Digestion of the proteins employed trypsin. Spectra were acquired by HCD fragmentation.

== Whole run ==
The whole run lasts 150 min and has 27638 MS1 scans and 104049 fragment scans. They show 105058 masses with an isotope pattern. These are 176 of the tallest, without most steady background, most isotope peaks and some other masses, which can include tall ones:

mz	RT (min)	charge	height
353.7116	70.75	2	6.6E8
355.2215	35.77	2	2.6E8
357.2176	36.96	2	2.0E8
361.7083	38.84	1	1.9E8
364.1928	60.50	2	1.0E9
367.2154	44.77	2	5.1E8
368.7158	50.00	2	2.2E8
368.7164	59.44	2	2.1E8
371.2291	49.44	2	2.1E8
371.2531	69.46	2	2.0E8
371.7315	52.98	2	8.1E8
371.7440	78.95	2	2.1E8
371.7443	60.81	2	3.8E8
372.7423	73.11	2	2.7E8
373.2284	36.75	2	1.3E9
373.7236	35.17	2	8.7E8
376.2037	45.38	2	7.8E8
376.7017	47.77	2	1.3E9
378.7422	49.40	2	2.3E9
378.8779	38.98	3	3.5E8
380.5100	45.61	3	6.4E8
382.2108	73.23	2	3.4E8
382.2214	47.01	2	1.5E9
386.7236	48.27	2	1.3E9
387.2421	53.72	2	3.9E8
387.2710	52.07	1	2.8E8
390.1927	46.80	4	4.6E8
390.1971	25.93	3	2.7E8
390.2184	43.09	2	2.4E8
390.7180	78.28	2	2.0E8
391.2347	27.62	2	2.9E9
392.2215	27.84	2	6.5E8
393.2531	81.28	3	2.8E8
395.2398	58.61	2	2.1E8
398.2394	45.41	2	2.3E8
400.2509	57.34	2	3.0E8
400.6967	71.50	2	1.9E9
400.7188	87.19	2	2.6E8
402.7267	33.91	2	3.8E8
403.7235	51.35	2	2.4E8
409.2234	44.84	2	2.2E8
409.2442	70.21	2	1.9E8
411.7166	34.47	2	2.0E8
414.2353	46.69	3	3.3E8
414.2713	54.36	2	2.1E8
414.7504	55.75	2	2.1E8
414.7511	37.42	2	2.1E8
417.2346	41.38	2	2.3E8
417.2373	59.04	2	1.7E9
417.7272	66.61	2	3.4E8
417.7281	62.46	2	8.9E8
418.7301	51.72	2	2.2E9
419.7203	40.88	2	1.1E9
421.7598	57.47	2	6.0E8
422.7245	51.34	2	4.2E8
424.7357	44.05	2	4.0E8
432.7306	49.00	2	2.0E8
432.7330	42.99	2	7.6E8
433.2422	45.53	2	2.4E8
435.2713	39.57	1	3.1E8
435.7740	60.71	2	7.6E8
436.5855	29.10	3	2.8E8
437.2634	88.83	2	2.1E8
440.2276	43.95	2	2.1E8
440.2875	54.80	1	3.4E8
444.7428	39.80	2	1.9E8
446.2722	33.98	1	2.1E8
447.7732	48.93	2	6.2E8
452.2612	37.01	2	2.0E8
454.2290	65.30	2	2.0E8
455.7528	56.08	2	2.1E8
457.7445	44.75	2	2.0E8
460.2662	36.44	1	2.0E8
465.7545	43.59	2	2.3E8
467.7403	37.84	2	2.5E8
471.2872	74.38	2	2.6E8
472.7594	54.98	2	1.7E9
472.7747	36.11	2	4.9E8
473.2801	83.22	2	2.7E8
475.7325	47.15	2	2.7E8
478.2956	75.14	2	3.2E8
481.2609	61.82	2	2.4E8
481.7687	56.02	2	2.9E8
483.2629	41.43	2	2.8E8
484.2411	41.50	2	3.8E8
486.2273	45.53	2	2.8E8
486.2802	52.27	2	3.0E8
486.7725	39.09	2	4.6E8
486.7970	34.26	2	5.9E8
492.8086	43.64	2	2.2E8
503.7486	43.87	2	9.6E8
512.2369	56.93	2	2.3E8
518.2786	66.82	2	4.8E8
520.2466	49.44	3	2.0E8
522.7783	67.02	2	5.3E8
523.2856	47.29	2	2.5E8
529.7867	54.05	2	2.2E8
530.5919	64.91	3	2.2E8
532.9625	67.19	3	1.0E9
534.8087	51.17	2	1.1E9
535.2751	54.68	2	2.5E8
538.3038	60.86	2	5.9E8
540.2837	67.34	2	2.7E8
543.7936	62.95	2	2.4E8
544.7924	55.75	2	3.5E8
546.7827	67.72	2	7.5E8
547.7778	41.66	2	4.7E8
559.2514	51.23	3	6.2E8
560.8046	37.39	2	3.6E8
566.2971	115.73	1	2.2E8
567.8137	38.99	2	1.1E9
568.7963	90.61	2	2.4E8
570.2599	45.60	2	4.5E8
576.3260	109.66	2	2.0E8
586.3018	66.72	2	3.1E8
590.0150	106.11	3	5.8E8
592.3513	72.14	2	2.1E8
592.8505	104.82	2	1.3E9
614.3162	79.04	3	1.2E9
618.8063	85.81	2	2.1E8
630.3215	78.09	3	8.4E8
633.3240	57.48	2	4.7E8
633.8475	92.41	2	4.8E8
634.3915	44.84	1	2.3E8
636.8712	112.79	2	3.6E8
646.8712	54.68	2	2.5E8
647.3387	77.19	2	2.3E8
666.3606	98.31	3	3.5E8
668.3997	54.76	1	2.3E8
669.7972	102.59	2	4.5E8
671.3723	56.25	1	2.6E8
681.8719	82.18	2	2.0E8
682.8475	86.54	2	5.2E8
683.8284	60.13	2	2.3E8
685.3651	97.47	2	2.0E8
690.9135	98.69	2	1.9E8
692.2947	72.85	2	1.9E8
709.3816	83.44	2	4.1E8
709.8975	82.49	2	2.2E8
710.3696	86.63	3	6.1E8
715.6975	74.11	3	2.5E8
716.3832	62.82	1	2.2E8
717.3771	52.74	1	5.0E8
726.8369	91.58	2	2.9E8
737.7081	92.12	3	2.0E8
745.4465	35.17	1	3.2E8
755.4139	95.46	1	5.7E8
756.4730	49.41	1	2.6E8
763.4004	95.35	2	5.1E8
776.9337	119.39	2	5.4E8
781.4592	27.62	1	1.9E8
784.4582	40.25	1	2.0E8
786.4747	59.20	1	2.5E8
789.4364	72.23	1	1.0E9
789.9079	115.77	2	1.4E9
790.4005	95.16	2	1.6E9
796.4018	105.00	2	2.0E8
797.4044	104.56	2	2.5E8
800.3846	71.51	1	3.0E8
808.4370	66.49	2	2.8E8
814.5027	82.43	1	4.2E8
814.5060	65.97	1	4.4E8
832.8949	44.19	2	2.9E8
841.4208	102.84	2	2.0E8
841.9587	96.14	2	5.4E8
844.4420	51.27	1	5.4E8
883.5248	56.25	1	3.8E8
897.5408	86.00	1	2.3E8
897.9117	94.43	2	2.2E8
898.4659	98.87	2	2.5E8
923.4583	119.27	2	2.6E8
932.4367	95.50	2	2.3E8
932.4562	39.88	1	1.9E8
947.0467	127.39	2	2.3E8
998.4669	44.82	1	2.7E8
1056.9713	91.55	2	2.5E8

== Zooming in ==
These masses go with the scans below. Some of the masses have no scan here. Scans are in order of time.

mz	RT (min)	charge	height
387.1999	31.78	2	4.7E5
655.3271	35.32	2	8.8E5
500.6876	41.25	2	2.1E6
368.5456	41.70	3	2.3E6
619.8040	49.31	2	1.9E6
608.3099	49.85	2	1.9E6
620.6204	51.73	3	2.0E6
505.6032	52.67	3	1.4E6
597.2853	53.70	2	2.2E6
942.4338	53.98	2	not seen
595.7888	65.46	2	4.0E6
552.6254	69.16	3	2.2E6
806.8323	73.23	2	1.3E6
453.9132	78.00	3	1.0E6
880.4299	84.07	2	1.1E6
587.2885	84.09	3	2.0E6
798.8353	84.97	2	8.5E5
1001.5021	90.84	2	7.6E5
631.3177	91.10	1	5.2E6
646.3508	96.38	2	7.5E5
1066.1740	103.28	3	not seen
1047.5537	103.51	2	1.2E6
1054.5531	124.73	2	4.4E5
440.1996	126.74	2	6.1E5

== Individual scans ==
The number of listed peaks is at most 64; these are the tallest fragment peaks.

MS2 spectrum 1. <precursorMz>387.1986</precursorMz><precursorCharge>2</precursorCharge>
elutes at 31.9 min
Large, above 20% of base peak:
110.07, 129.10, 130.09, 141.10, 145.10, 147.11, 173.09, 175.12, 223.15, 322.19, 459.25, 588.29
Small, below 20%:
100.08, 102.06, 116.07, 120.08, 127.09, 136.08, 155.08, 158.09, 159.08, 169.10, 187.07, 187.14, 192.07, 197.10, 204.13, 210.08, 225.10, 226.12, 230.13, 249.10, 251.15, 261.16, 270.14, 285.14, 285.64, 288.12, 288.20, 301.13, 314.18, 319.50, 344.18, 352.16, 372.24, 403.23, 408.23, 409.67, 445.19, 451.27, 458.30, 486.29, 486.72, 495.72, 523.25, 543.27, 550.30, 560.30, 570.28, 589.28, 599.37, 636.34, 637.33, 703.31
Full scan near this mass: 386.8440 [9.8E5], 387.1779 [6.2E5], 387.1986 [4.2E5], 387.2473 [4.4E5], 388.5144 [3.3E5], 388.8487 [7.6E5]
Ions assigned: [(147.11, "y1 +K"), (204.13, "y2 +G"), (261.16, "y3 +G"), (408.23, "y4 +F"), (523.25, "y5 +D"), (636.34, "y6 +I"), (251.15, "b2 +HI"), (129.10, "y1-H2O"), (130.09, "y1-NH3"), (223.15, "a2"), (110.07, "imm. H"), (120.08, "imm. F")]
Interpretation: HIDFGGK
Posterior probability: 99%

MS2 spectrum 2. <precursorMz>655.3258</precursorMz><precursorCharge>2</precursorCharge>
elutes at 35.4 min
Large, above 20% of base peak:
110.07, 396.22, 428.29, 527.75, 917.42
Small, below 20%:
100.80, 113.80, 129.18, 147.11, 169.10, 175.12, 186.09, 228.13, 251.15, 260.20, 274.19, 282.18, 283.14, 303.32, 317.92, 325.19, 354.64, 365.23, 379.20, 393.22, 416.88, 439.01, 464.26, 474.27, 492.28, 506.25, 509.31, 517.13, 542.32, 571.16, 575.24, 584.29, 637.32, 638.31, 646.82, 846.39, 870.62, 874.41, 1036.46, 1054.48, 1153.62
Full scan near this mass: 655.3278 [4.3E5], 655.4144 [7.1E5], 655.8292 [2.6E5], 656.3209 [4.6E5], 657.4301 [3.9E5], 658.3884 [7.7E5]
Ions assigned: [(175.12, "y1 +R"), (274.19, "y2 +V"), (474.27, "y4 +AE"), (846.39, "y7 +EQD"), (917.42, "y8 +A"), (1054.48, "y9 +H"), (527.75, "y9 2+"), (584.29, "y10 2+ +L"), (393.22, "b4"), (464.26, "b5 +A"), (1036.46, "b10"), (365.23, "a4"), (646.82, "precursor-NH3 2+"), (110.07, "imm. H")]
Interpretation: AALHAEQDAEVR
Posterior probability: 99%

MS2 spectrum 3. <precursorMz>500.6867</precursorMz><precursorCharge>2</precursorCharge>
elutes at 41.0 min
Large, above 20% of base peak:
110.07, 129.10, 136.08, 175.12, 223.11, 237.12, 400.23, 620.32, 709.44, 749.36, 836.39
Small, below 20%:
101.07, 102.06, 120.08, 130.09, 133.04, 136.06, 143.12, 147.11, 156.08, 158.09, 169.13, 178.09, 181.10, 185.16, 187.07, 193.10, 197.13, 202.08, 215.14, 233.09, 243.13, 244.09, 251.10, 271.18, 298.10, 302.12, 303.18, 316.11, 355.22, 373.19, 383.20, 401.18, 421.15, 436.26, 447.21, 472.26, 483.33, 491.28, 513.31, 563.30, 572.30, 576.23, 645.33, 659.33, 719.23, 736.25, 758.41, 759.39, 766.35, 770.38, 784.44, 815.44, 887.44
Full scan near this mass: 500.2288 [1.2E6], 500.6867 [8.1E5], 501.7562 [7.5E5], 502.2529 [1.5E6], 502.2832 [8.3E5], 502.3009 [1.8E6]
Ions assigned: [(156.08, "y1 +H"), (316.11, "y2 +C(cam)"), (576.23, "y4 +PY"), (736.25, "y5 +C(cam)"), (298.10, "y2-H2O"), (237.12, "a2"), (421.15, "int. YC(cam)P"), (110.07, "imm. H"), (133.04, "imm. C(cam)"), (136.08, "imm. Y")]
Interpretation: TYC(cam)PYC(cam)H
Posterior probability: 60%
Competing matches: something unlisted (40%)

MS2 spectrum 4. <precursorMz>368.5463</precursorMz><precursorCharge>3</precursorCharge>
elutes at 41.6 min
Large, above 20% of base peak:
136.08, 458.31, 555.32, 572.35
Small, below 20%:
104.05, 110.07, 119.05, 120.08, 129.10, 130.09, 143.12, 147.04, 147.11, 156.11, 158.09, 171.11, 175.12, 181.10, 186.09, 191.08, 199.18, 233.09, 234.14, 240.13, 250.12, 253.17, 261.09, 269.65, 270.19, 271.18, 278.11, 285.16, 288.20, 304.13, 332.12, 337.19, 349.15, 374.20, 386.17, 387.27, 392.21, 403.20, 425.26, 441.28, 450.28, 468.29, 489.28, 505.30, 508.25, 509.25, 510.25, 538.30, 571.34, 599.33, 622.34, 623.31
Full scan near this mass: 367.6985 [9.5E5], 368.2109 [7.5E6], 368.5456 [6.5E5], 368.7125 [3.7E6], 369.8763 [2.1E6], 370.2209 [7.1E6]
Ions assigned: [(147.11, "y1 +K"), (234.14, "y2 +S"), (392.21, "y4 +GT"), (505.30, "y5 +I"), (270.19, "b2 +IR"), (468.29, "b4 +PT"), (599.33, "b5 +M"), (129.10, "y1-H2O"), (130.09, "y1-NH3"), (374.20, "y4-H2O"), (253.17, "b2-NH3"), (175.12, "b3-H2O 2+"), (450.28, "b4-H2O"), (571.34, "a5"), (104.05, "imm. M")]
Interpretation: IRPTMIGTSK
Posterior probability: 90%

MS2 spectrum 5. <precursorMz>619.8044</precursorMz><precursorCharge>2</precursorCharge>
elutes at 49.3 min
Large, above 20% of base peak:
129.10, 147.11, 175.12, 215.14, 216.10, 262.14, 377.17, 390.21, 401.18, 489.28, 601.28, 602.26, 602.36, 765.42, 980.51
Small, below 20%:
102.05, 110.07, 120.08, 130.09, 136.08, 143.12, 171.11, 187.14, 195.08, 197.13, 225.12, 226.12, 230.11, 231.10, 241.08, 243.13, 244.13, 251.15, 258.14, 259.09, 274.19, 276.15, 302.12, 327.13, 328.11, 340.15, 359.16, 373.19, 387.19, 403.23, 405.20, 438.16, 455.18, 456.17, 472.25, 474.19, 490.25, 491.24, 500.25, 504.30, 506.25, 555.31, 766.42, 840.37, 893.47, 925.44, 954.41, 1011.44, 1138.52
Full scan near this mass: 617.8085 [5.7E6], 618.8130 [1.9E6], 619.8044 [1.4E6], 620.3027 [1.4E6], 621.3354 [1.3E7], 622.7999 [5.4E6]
Ions assigned: [(175.12, "y1 +R"), (390.21, "y3 +SQ"), (489.28, "y4 +V"), (602.36, "y5 +I"), (765.42, "y6 +Y"), (893.47, "y7 +Q"), (980.51, "y8 +S"), (259.09, "b2 +EE"), (373.19, "y3-NH3"), (472.25, "y4-NH3"), (241.08, "b2-H2O"), (328.11, "b3-H2O"), (456.17, "b4-H2O"), (102.05, "a1"), (231.10, "a2"), (136.08, "imm. Y")]
Interpretation: EESQYIVSQR
Posterior probability: 99%

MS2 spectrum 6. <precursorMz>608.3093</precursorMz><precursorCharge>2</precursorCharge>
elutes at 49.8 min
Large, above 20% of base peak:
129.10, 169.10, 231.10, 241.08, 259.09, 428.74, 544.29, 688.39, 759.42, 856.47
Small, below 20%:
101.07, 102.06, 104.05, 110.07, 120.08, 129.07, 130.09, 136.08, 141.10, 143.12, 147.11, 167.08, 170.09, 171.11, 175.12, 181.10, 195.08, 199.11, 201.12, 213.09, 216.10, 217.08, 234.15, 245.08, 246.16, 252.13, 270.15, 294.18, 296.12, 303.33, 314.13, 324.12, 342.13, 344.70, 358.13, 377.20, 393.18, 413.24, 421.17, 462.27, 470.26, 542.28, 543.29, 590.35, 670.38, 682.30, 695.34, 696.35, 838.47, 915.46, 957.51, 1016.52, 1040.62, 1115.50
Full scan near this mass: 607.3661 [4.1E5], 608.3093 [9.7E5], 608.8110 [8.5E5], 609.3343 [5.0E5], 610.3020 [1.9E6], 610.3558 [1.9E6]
Ions assigned: [(147.11, "y1 +K"), (377.20, "y3 +TE"), (688.39, "y6 +PTI"), (344.70, "y6 2+"), (759.42, "y7 +A"), (856.47, "y8 +P"), (428.74, "y8 2+"), (259.09, "b2 +EE"), (129.10, "y1-H2O"), (130.09, "y1-NH3"), (670.38, "y6-H2O"), (470.26, "y9-H2O 2+"), (241.08, "b2-H2O"), (342.13, "b3-H2O"), (102.06, "a1"), (231.10, "a2"), (141.10, "int. PA-CO"), (169.10, "int. PA"), (171.11, "int. TP-CO"), (181.10, "int. TP-H2O"), (199.11, "int. TP"), (252.13, "int. TPA-H2O"), (270.15, "int. TPA"), (413.24, "int. PTIT"), (542.28, "int. PTITE")]
Interpretation: EETPAPTITEK
Posterior probability: 99%

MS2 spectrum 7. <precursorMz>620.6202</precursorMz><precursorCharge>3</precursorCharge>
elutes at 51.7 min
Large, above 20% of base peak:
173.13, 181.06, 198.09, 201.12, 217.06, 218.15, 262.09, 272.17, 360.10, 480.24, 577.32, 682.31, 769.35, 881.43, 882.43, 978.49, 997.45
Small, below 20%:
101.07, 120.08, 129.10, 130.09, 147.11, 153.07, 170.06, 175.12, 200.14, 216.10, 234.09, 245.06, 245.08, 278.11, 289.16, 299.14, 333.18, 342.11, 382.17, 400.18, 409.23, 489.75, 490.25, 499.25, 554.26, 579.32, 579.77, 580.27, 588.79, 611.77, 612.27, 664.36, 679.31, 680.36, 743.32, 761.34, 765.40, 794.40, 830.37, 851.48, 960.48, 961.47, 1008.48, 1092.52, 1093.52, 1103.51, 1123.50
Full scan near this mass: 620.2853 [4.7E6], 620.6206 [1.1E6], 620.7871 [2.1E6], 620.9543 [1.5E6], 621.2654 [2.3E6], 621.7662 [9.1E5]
Ions assigned: [(175.12, "y1 +R"), (272.17, "y2 +P"), (409.23, "y3 +H"), (577.32, "y5 +PA"), (289.16, "y5 2+"), (664.36, "y6 +S"), (765.40, "y7 +T"), (1008.48, "y9 +NE"), (1123.50, "y10 +D"), (679.31, "y12 2+ +SF"), (830.37, "y15 2+ +SSQ"), (201.12, "b2 +SL"), (173.13, "a2"), (101.07, "imm. Q"), (120.08, "imm. F")]
Interpretation: SLSSQSFDNETSPAHPR
Posterior probability: 99%
Apparently also in the isolation window: DEDISGASYER, 2+, precursor 621.27. Ions: b2 245.08, b3 360.10, y4 554.26, y6 682.31, y7 769.35, y8 882.43, y9 997.45

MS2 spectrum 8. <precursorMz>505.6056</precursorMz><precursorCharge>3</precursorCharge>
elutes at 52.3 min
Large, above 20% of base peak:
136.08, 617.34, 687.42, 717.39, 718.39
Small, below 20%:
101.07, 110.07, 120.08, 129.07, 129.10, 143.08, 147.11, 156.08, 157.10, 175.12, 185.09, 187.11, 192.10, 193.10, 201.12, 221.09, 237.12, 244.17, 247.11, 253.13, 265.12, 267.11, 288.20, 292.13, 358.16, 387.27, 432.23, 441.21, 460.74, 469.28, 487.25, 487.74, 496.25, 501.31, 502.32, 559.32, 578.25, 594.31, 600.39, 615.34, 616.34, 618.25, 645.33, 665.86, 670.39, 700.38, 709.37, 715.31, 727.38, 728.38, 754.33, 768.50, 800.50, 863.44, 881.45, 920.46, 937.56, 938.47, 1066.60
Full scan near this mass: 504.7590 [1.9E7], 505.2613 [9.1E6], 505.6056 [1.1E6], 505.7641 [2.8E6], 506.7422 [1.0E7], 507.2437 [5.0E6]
Ions assigned: [(147.11, "y1 +K"), (244.17, "y2 +P"), (600.39, "y5 +SLR"), (687.42, "y6 +S"), (800.50, "y7 +I"), (937.56, "y8 +H"), (469.28, "y8 2+"), (1066.60, "y9 +E"), (615.34, "y10 2+ +Y"), (665.86, "y11 2+ +T"), (709.37, "y12 2+ +S"), (185.09, "b2 +PS"), (578.25, "b5 +TYE"), (715.31, "b6 +H"), (358.16, "b6 2+"), (129.10, "y1-H2O"), (670.39, "y6-NH3"), (700.38, "y12-H2O 2+"), (157.10, "a2"), (201.12, "int. IS"), (237.12, "int. TY-CO"), (247.11, "int. TY-H2O"), (265.12, "int. TY"), (267.11, "int. EH"), (110.07, "imm. H"), (136.08, "imm. Y")]
Interpretation: PSTYEHISSLRPK
Posterior probability: 99%

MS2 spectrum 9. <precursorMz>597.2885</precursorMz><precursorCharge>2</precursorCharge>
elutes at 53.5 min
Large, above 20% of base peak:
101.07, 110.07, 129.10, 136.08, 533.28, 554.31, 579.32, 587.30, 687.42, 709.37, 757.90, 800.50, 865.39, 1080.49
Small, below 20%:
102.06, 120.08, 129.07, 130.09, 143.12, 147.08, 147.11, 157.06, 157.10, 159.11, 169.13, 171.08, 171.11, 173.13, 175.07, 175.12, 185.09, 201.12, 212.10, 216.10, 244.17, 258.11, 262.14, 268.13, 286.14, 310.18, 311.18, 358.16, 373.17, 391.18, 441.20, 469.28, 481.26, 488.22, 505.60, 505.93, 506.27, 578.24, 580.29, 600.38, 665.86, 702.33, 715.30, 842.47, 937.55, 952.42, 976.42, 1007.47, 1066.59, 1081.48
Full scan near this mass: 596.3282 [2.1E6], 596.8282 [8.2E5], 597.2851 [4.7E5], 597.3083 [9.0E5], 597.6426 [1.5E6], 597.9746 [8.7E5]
Ions assigned: [(147.11, "y1 +K"), (262.14, "y2 +D"), (391.18, "y3 +E"), (587.30, "y5 +PV"), (702.33, "y6 +D"), (865.39, "y7 +Y"), (1080.49, "y9 +SQ"), (201.12, "b2 +IS"), (129.10, "y1-H2O"), (130.09, "y1-NH3"), (373.17, "y3-H2O"), (976.42, "y8-NH3"), (488.22, "y8-H2O 2+"), (173.13, "a2"), (441.20, "int. DPVE"), (101.07, "imm. Q"), (102.06, "imm. E"), (136.08, "imm. Y")]
Interpretation: ISQYDPVEDK
Posterior probability: 99%

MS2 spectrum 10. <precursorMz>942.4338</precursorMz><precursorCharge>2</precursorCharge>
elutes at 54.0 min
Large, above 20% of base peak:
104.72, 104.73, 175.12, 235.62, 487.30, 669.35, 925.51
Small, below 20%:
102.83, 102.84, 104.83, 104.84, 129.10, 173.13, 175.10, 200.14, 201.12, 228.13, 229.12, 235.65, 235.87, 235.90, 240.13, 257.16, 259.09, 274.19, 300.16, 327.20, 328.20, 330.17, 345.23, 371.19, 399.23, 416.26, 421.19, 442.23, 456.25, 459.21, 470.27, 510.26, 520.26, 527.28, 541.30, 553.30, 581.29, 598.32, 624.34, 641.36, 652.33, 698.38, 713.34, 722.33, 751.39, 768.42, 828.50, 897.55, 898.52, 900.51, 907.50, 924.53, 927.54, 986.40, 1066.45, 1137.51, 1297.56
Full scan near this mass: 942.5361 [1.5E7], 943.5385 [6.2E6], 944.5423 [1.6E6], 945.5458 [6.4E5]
Ions assigned: [(421.19, "y4"), (520.26, "y5 +V"), (722.33, "y7 +SD"), (1297.56, "y12"), (713.34, "y13 2+ +K"), (201.12, "b2 +TV"), (330.17, "b3 +E"), (459.21, "b4 +E"), (129.10, "y1-H2O"), (173.13, "a2")]
Interpretation: TVEEKPDVTYSDVGGC(cam)K
Posterior probability: 55%
Competing matches: something unlisted (45%)

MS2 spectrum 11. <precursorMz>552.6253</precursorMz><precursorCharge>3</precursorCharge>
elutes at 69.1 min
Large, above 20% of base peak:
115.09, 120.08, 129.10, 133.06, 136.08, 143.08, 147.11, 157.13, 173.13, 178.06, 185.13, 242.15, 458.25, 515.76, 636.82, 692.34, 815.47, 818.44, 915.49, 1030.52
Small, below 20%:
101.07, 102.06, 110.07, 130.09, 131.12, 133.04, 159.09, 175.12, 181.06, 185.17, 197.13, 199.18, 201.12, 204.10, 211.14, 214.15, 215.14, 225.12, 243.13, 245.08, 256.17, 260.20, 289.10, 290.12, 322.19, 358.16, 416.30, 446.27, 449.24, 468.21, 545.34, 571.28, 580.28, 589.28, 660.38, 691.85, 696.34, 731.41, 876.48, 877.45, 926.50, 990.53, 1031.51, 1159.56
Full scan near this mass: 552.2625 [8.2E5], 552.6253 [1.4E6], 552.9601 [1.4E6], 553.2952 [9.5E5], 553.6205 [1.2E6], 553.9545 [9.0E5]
Ions assigned: [(147.11, "y1 +K"), (416.30, "y3 +LR"), (545.34, "y4 +E"), (660.38, "y5 +D"), (731.41, "y6 +A"), (818.44, "y7 +S"), (915.49, "y8 +P"), (458.25, "y8 2+"), (1030.52, "y9 +D"), (515.76, "y9 2+"), (1159.56, "y10 +E"), (580.28, "y10 2+"), (636.82, "y11 2+ +I"), (143.08, "b2 +AA"), (256.17, "b3 +L"), (129.10, "y1-H2O"), (130.09, "y1-NH3"), (449.24, "y8-H2O 2+"), (571.28, "y10-H2O 2+"), (691.85, "y12-H2O 2+"), (692.34, "y12-NH3 2+"), (115.09, "a2"), (157.13, "int. AL-CO"), (185.13, "int. AL"), (214.15, "int. LQ-CO"), (215.14, "int. IE-CO"), (225.12, "int. IE-H2O"), (242.15, "int. LQ"), (243.13, "int. IE"), (245.08, "int. ED"), (358.16, "int. IED"), (101.07, "imm. Q"), (102.06, "imm. E")]
Interpretation: AALQIEDPSADELRK
Posterior probability: 99%

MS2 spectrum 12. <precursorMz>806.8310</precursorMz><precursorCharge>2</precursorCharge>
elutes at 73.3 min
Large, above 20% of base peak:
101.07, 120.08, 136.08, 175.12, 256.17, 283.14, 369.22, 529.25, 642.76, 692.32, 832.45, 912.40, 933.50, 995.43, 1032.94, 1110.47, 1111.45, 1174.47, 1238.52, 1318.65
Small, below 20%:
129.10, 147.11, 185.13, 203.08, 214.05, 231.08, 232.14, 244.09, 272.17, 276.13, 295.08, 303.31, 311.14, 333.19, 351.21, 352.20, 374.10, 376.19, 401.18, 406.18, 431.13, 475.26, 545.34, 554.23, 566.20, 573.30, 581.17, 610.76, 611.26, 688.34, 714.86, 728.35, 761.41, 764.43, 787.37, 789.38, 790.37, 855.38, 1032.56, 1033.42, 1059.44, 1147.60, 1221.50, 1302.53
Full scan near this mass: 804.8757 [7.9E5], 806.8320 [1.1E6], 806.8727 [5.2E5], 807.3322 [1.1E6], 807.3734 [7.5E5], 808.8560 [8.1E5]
Ions assigned: [(175.12, "y1 +R"), (272.17, "y2 +P"), (369.22, "y3 +P"), (529.25, "y4 +C(cam)"), (692.32, "y5 +Y"), (855.38, "y6 +Y"), (912.40, "y7 +G"), (1059.44, "y8 +M(ox)"), (1174.47, "y9 +D"), (1302.53, "y10 +Q"), (311.14, "b2 +YF"), (554.23, "b4 +QD"), (352.20, "y3-NH3"), (995.43, "y8-CH4SO"), (1110.47, "y9-CH4SO"), (1238.52, "y10-CH4SO"), (642.76, "y10-H2O 2+"), (283.14, "a2"), (244.09, "int. QD"), (276.13, "int. FQ"), (101.07, "imm. Q"), (120.08, "imm. F"), (136.08, "imm. Y")]
Interpretation: YFQDM(ox)GYYC(cam)PPR
Posterior probability: 99%

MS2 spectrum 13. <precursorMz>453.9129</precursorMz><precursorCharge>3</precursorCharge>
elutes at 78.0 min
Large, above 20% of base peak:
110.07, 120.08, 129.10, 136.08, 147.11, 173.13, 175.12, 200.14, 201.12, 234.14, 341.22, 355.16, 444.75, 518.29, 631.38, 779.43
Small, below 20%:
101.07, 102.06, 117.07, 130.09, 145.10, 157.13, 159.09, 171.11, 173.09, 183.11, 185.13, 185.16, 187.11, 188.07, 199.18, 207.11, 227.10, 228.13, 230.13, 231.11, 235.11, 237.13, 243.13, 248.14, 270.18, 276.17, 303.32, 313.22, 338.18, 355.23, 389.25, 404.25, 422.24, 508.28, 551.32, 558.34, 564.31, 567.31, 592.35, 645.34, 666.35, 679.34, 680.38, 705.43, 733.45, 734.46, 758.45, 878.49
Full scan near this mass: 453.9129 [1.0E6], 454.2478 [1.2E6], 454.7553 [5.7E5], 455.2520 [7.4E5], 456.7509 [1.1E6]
Ions assigned: [(147.11, "y1 +K"), (234.14, "y2 +S"), (404.25, "y4 +GL"), (551.32, "y5 +F"), (276.17, "y5 2+"), (666.35, "y6 +D"), (779.43, "y7 +I"), (878.49, "y8 +V"), (508.28, "y9 2+ +H"), (129.10, "y1-H2O"), (130.09, "y1-NH3"), (117.07, "a2"), (338.18, "int. TVH"), (110.07, "imm. H"), (120.08, "imm. F")]
Interpretation: GSTVHVIDFGLSK
Posterior probability: 99%

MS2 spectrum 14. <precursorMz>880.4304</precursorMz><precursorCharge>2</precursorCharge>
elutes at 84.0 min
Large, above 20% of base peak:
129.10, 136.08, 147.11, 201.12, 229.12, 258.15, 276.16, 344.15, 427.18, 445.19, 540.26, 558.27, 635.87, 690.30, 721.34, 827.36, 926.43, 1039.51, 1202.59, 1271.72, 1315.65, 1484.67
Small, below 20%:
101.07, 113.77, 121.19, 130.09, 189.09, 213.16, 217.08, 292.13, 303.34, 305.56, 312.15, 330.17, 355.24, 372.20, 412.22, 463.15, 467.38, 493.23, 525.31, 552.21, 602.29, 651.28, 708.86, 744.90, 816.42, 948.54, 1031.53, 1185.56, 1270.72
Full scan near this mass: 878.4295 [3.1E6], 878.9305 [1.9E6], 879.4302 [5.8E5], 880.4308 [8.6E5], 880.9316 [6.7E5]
Ions assigned: [(147.11, "y1 +K"), (276.16, "y2 +E"), (690.30, "y6"), (827.36, "y7 +H"), (926.43, "y8 +V"), (1039.51, "y9 +L"), (1202.59, "y10 +Y"), (1315.65, "y11 +L"), (708.86, "y12 2+ +T"), (229.12, "b2 +DL"), (344.15, "b3 +D"), (445.19, "b4 +T"), (558.27, "b5 +L"), (721.34, "b6 +Y"), (129.10, "y1-H2O"), (130.09, "y1-NH3"), (258.15, "y2-H2O"), (1185.56, "y10-NH3"), (427.18, "b4-H2O"), (540.26, "b5-H2O"), (816.42, "b7-H2O"), (201.12, "a2"), (189.09, "int. DT-CO"), (213.16, "int. LV"), (217.08, "int. DT"), (493.23, "int. DTLY"), (136.08, "imm. Y")]
Interpretation: DLDTLYLVHNNADEK
Posterior probability: 99%

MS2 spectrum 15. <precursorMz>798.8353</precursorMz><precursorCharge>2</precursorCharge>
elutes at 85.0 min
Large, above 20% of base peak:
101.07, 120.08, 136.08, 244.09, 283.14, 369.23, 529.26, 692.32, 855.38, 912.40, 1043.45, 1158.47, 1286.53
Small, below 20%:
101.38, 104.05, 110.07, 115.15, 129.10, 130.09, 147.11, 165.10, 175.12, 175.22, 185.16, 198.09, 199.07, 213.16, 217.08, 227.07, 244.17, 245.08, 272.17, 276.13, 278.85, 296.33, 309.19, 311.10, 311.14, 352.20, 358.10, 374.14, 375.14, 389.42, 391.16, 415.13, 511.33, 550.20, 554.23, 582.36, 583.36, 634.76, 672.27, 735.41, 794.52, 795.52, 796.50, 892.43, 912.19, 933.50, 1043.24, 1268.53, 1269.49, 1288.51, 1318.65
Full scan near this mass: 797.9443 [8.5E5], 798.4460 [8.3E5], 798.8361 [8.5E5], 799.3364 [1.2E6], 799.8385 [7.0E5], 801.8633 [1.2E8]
Relative to scan 12, this peptide measures about 15.99 Da lighter. Recurring here: that scan's b4, y1, y2, y3, y4, y5, y6 and y7. Shifted by that mass: scan 12's y8 to 1043.45, y9 to 1158.47, y10 to 1286.53.
Ions assigned: [(175.12, "y1 +R"), (272.17, "y2 +P"), (369.23, "y3 +P"), (529.26, "y4 +C(cam)"), (692.32, "y5 +Y"), (855.38, "y6 +Y"), (912.40, "y7 +G"), (1043.45, "y8 +M"), (1158.47, "y9 +D"), (1286.53, "y10 +Q"), (311.14, "b2 +YF"), (554.23, "b4 +QD"), (352.20, "y3-NH3"), (1268.53, "y10-H2O"), (1269.49, "y10-NH3"), (634.76, "y10-H2O 2+"), (283.14, "a2"), (244.09, "int. QD"), (276.13, "int. FQ"), (391.16, "int. FQD"), (101.07, "imm. Q"), (104.05, "imm. M"), (120.08, "imm. F"), (136.08, "imm. Y")]
Interpretation: YFQDMGYYC(cam)PPR
Posterior probability: 99%

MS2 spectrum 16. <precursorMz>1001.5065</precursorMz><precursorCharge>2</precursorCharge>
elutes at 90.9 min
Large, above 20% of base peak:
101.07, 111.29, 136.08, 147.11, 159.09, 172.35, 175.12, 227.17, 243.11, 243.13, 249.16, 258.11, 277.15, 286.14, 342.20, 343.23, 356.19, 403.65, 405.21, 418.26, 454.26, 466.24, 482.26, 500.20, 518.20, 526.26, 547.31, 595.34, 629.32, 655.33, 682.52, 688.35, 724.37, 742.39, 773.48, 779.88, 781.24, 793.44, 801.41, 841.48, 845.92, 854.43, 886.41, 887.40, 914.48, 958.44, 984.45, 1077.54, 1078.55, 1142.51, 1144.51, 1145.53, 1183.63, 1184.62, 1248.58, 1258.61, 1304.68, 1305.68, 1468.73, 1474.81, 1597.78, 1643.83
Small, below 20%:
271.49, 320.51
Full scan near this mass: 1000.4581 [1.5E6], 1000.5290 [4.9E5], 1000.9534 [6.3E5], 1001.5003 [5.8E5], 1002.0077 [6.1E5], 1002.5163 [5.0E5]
Ions assigned: [(147.11, "y1 +K"), (343.23, "y3 +PV"), (801.41, "y7"), (914.48, "y8 +I"), (1077.54, "y9 +Y"), (1304.68, "y11 +NL"), (277.15, "b2 +YI"), (405.21, "b3 +Q"), (454.26, "y4-H2O"), (249.16, "a2"), (356.19, "int. INQ"), (101.07, "imm. Q"), (136.08, "imm. Y"), (1078.55, "y9 isotope"), (1305.68, "y11 isotope")]
Interpretation: YIQEYNLYINQSEPVK via the M+1 peak
Posterior probability: 55%
Competing matches: YIQEYN(deam)LYINQSEPVK (40%)

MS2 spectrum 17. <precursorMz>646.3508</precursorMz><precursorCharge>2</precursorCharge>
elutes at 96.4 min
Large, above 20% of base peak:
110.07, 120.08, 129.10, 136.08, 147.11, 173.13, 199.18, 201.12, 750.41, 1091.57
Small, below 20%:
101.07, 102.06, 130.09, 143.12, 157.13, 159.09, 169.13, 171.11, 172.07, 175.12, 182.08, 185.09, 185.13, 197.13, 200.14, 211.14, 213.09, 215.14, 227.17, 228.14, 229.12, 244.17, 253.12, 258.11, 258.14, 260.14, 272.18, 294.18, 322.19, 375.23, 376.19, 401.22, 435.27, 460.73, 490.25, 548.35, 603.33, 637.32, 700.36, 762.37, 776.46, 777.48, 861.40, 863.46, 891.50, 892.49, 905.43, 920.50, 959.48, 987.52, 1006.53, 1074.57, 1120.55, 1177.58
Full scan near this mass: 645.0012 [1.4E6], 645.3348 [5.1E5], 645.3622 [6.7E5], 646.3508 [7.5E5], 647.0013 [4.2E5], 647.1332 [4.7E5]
Ions assigned: [(147.11, "y1 +K"), (375.23, "y3 +VE"), (490.25, "y4 +D"), (603.33, "y5 +I"), (750.41, "y6 +F"), (920.50, "y8 +GL"), (1091.57, "y10 +GN"), (201.12, "b2 +SI"), (258.14, "b3 +G"), (129.10, "y1-H2O"), (130.09, "y1-NH3"), (173.13, "a2"), (143.12, "int. IG-CO"), (171.11, "int. IG"), (172.07, "int. GN"), (229.12, "int. ID"), (376.19, "int. FID"), (102.06, "imm. E"), (120.08, "imm. F")]
Interpretation: SIGNGLFIDVEK
Posterior probability: 99%

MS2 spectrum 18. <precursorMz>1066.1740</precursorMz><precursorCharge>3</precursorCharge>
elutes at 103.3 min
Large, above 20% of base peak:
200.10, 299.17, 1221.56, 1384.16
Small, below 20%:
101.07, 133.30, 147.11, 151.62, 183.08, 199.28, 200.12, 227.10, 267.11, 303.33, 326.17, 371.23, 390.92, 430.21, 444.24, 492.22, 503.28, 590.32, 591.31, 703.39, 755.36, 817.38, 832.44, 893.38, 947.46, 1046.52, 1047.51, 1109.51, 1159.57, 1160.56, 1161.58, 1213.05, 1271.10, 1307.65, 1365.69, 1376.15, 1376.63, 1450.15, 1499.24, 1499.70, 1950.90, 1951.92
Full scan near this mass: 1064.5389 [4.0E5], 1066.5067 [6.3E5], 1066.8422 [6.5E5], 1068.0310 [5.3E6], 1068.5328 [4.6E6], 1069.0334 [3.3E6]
Ions assigned: [(147.11, "y1 +K"), (503.28, "y4 +NEL"), (590.32, "y5 +S"), (703.39, "y6 +L"), (832.44, "y7 +E"), (947.46, "y8 +D"), (1046.52, "y9 +V"), (1160.56, "y10 +N"), (1307.65, "y11 +F"), (1950.90, "y17"), (1221.56, "y21 2+"), (1271.10, "y22 2+ +V"), (1384.16, "y24 2+ +PE"), (1499.24, "y26 2+ +VM"), (200.10, "b2 +AQ"), (299.17, "b3 +V"), (430.21, "b4 +M"), (755.36, "b7 +PEV"), (371.23, "y3-H2O"), (1213.05, "y21-NH3 2+"), (183.08, "b2-NH3"), (227.10, "int. PE"), (267.11, "int. HE"), (326.17, "int. PEV"), (492.22, "int. PQHE"), (101.07, "imm. Q"), (1951.92, "y17 isotope")]
Interpretation: AQVMPEVPQHEPSTTQEFNVDELSNELK
Posterior probability: 99%

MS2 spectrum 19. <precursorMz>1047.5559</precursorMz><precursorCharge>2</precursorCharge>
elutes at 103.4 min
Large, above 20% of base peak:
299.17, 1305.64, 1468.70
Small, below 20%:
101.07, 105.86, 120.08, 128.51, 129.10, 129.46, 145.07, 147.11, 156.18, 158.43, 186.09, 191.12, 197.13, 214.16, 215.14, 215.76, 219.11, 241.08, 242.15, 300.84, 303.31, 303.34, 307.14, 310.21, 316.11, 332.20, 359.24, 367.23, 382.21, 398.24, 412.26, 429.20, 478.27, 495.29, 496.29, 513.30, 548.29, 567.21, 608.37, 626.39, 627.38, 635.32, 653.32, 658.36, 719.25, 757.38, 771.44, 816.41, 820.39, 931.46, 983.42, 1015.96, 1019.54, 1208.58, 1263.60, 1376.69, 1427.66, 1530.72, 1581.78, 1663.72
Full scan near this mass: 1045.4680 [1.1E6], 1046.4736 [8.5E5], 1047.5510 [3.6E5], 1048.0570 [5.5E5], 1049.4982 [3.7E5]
Ions assigned: [(147.11, "y1 +K"), (307.14, "y2 +C(cam)"), (548.29, "y4 +QI"), (635.32, "y5 +S"), (820.39, "y7 +NA"), (1208.58, "y11"), (1305.64, "y12 +P"), (653.32, "y12 2+"), (1468.70, "y13 +Y"), (1581.78, "y14 +L"), (215.14, "b2 +LT"), (513.30, "b5 +LGQ"), (626.39, "b6 +L"), (129.10, "y1-H2O"), (197.13, "b2-H2O"), (310.21, "b3-H2O"), (367.23, "b4-H2O"), (495.29, "b5-H2O"), (608.37, "b6-H2O"), (771.44, "b7-H2O"), (186.09, "int. GQ"), (242.15, "int. QL"), (299.17, "int. LGQ"), (101.07, "imm. Q")]
Interpretation: LTLGQLYPSSTINASQIC(cam)K
Posterior probability: 99%

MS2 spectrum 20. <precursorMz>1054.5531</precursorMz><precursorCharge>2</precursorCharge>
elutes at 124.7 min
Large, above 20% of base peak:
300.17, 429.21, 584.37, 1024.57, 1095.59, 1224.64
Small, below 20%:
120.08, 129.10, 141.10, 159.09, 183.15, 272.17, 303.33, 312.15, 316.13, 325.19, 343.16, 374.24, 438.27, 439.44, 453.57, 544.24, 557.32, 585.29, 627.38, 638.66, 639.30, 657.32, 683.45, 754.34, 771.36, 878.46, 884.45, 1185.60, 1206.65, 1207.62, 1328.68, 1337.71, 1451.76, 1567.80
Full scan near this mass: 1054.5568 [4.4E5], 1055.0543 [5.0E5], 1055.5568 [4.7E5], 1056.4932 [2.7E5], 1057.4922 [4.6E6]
Ions assigned: [(374.24, "y3 +NIK"), (584.37, "y5 +PI"), (683.45, "y6 +V"), (1024.57, "y9 +PED"), (1095.59, "y10 +A"), (1224.64, "y11 +E"), (1337.71, "y12 +I"), (1451.76, "y13 +N"), (300.17, "b2 +IW"), (429.21, "b3 +E"), (657.32, "b5 +LD"), (771.36, "b6 +N"), (884.45, "b7 +I"), (129.10, "y1-H2O"), (1206.65, "y11-H2O"), (1207.62, "y11-NH3"), (639.30, "b5-H2O"), (754.34, "b6-NH3"), (272.17, "a2"), (312.15, "int. DVP"), (316.13, "int. WE"), (325.19, "int. PIN"), (343.16, "int. LDN"), (438.27, "int. PINI"), (544.24, "int. WELD"), (159.09, "imm. W")]
Interpretation: IWELDNIEAPEDVPINIK
Posterior probability: 99%

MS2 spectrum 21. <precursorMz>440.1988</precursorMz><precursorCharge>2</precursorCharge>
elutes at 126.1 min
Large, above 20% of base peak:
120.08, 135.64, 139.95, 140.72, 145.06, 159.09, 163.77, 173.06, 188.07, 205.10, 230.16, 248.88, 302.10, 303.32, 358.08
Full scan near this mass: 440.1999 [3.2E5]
Ions assigned: [(205.10, "y1 +W"), (173.06, "b2 +DG"), (302.10, "b3 +E"), (145.06, "a2"), (159.09, "imm. W")]
Interpretation: DGEIM(ox)LW
Posterior probability: 95%

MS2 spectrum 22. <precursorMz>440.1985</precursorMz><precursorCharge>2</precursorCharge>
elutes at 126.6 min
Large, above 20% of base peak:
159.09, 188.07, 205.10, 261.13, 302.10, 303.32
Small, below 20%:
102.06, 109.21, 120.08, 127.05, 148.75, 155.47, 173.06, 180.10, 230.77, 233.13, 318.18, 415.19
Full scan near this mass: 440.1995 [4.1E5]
The same precursor as scan 21. The peaks in common include scan 21's b2, b3 and y1.
Ions assigned: [(205.10, "y1 +W"), (318.18, "y2 +L"), (173.06, "b2 +DG"), (302.10, "b3 +E"), (415.19, "b4 +I"), (102.06, "imm. E"), (159.09, "imm. W")]
Interpretation: DGEIM(ox)LW
Posterior probability: 99%

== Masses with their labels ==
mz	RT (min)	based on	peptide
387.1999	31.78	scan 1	HIDFGGK
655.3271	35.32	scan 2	AALHAEQDAEVR
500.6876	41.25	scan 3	TYC(cam)PYC(cam)H (uncertain)
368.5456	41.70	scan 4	IRPTMIGTSK
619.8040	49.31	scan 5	EESQYIVSQR
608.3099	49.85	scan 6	EETPAPTITEK
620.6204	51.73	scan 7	SLSSQSFDNETSPAHPR
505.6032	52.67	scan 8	PSTYEHISSLRPK
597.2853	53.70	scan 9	ISQYDPVEDK
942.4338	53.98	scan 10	TVEEKPDVTYSDVGGC(cam)K (uncertain)
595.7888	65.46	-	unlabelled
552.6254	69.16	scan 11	AALQIEDPSADELRK
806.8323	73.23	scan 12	YFQDM(ox)GYYC(cam)PPR
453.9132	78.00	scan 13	GSTVHVIDFGLSK
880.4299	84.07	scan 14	DLDTLYLVHNNADEK
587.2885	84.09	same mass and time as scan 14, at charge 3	DLDTLYLVHNNADEK
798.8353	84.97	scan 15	YFQDMGYYC(cam)PPR
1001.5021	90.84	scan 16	YIQEYNLYINQSEPVK via the M+1 peak (uncertain)
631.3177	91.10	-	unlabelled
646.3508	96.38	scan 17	SIGNGLFIDVEK
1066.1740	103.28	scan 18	AQVMPEVPQHEPSTTQEFNVDELSNELK
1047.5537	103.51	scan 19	LTLGQLYPSSTINASQIC(cam)K
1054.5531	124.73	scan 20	IWELDNIEAPEDVPINIK
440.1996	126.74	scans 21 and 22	DGEIM(ox)LW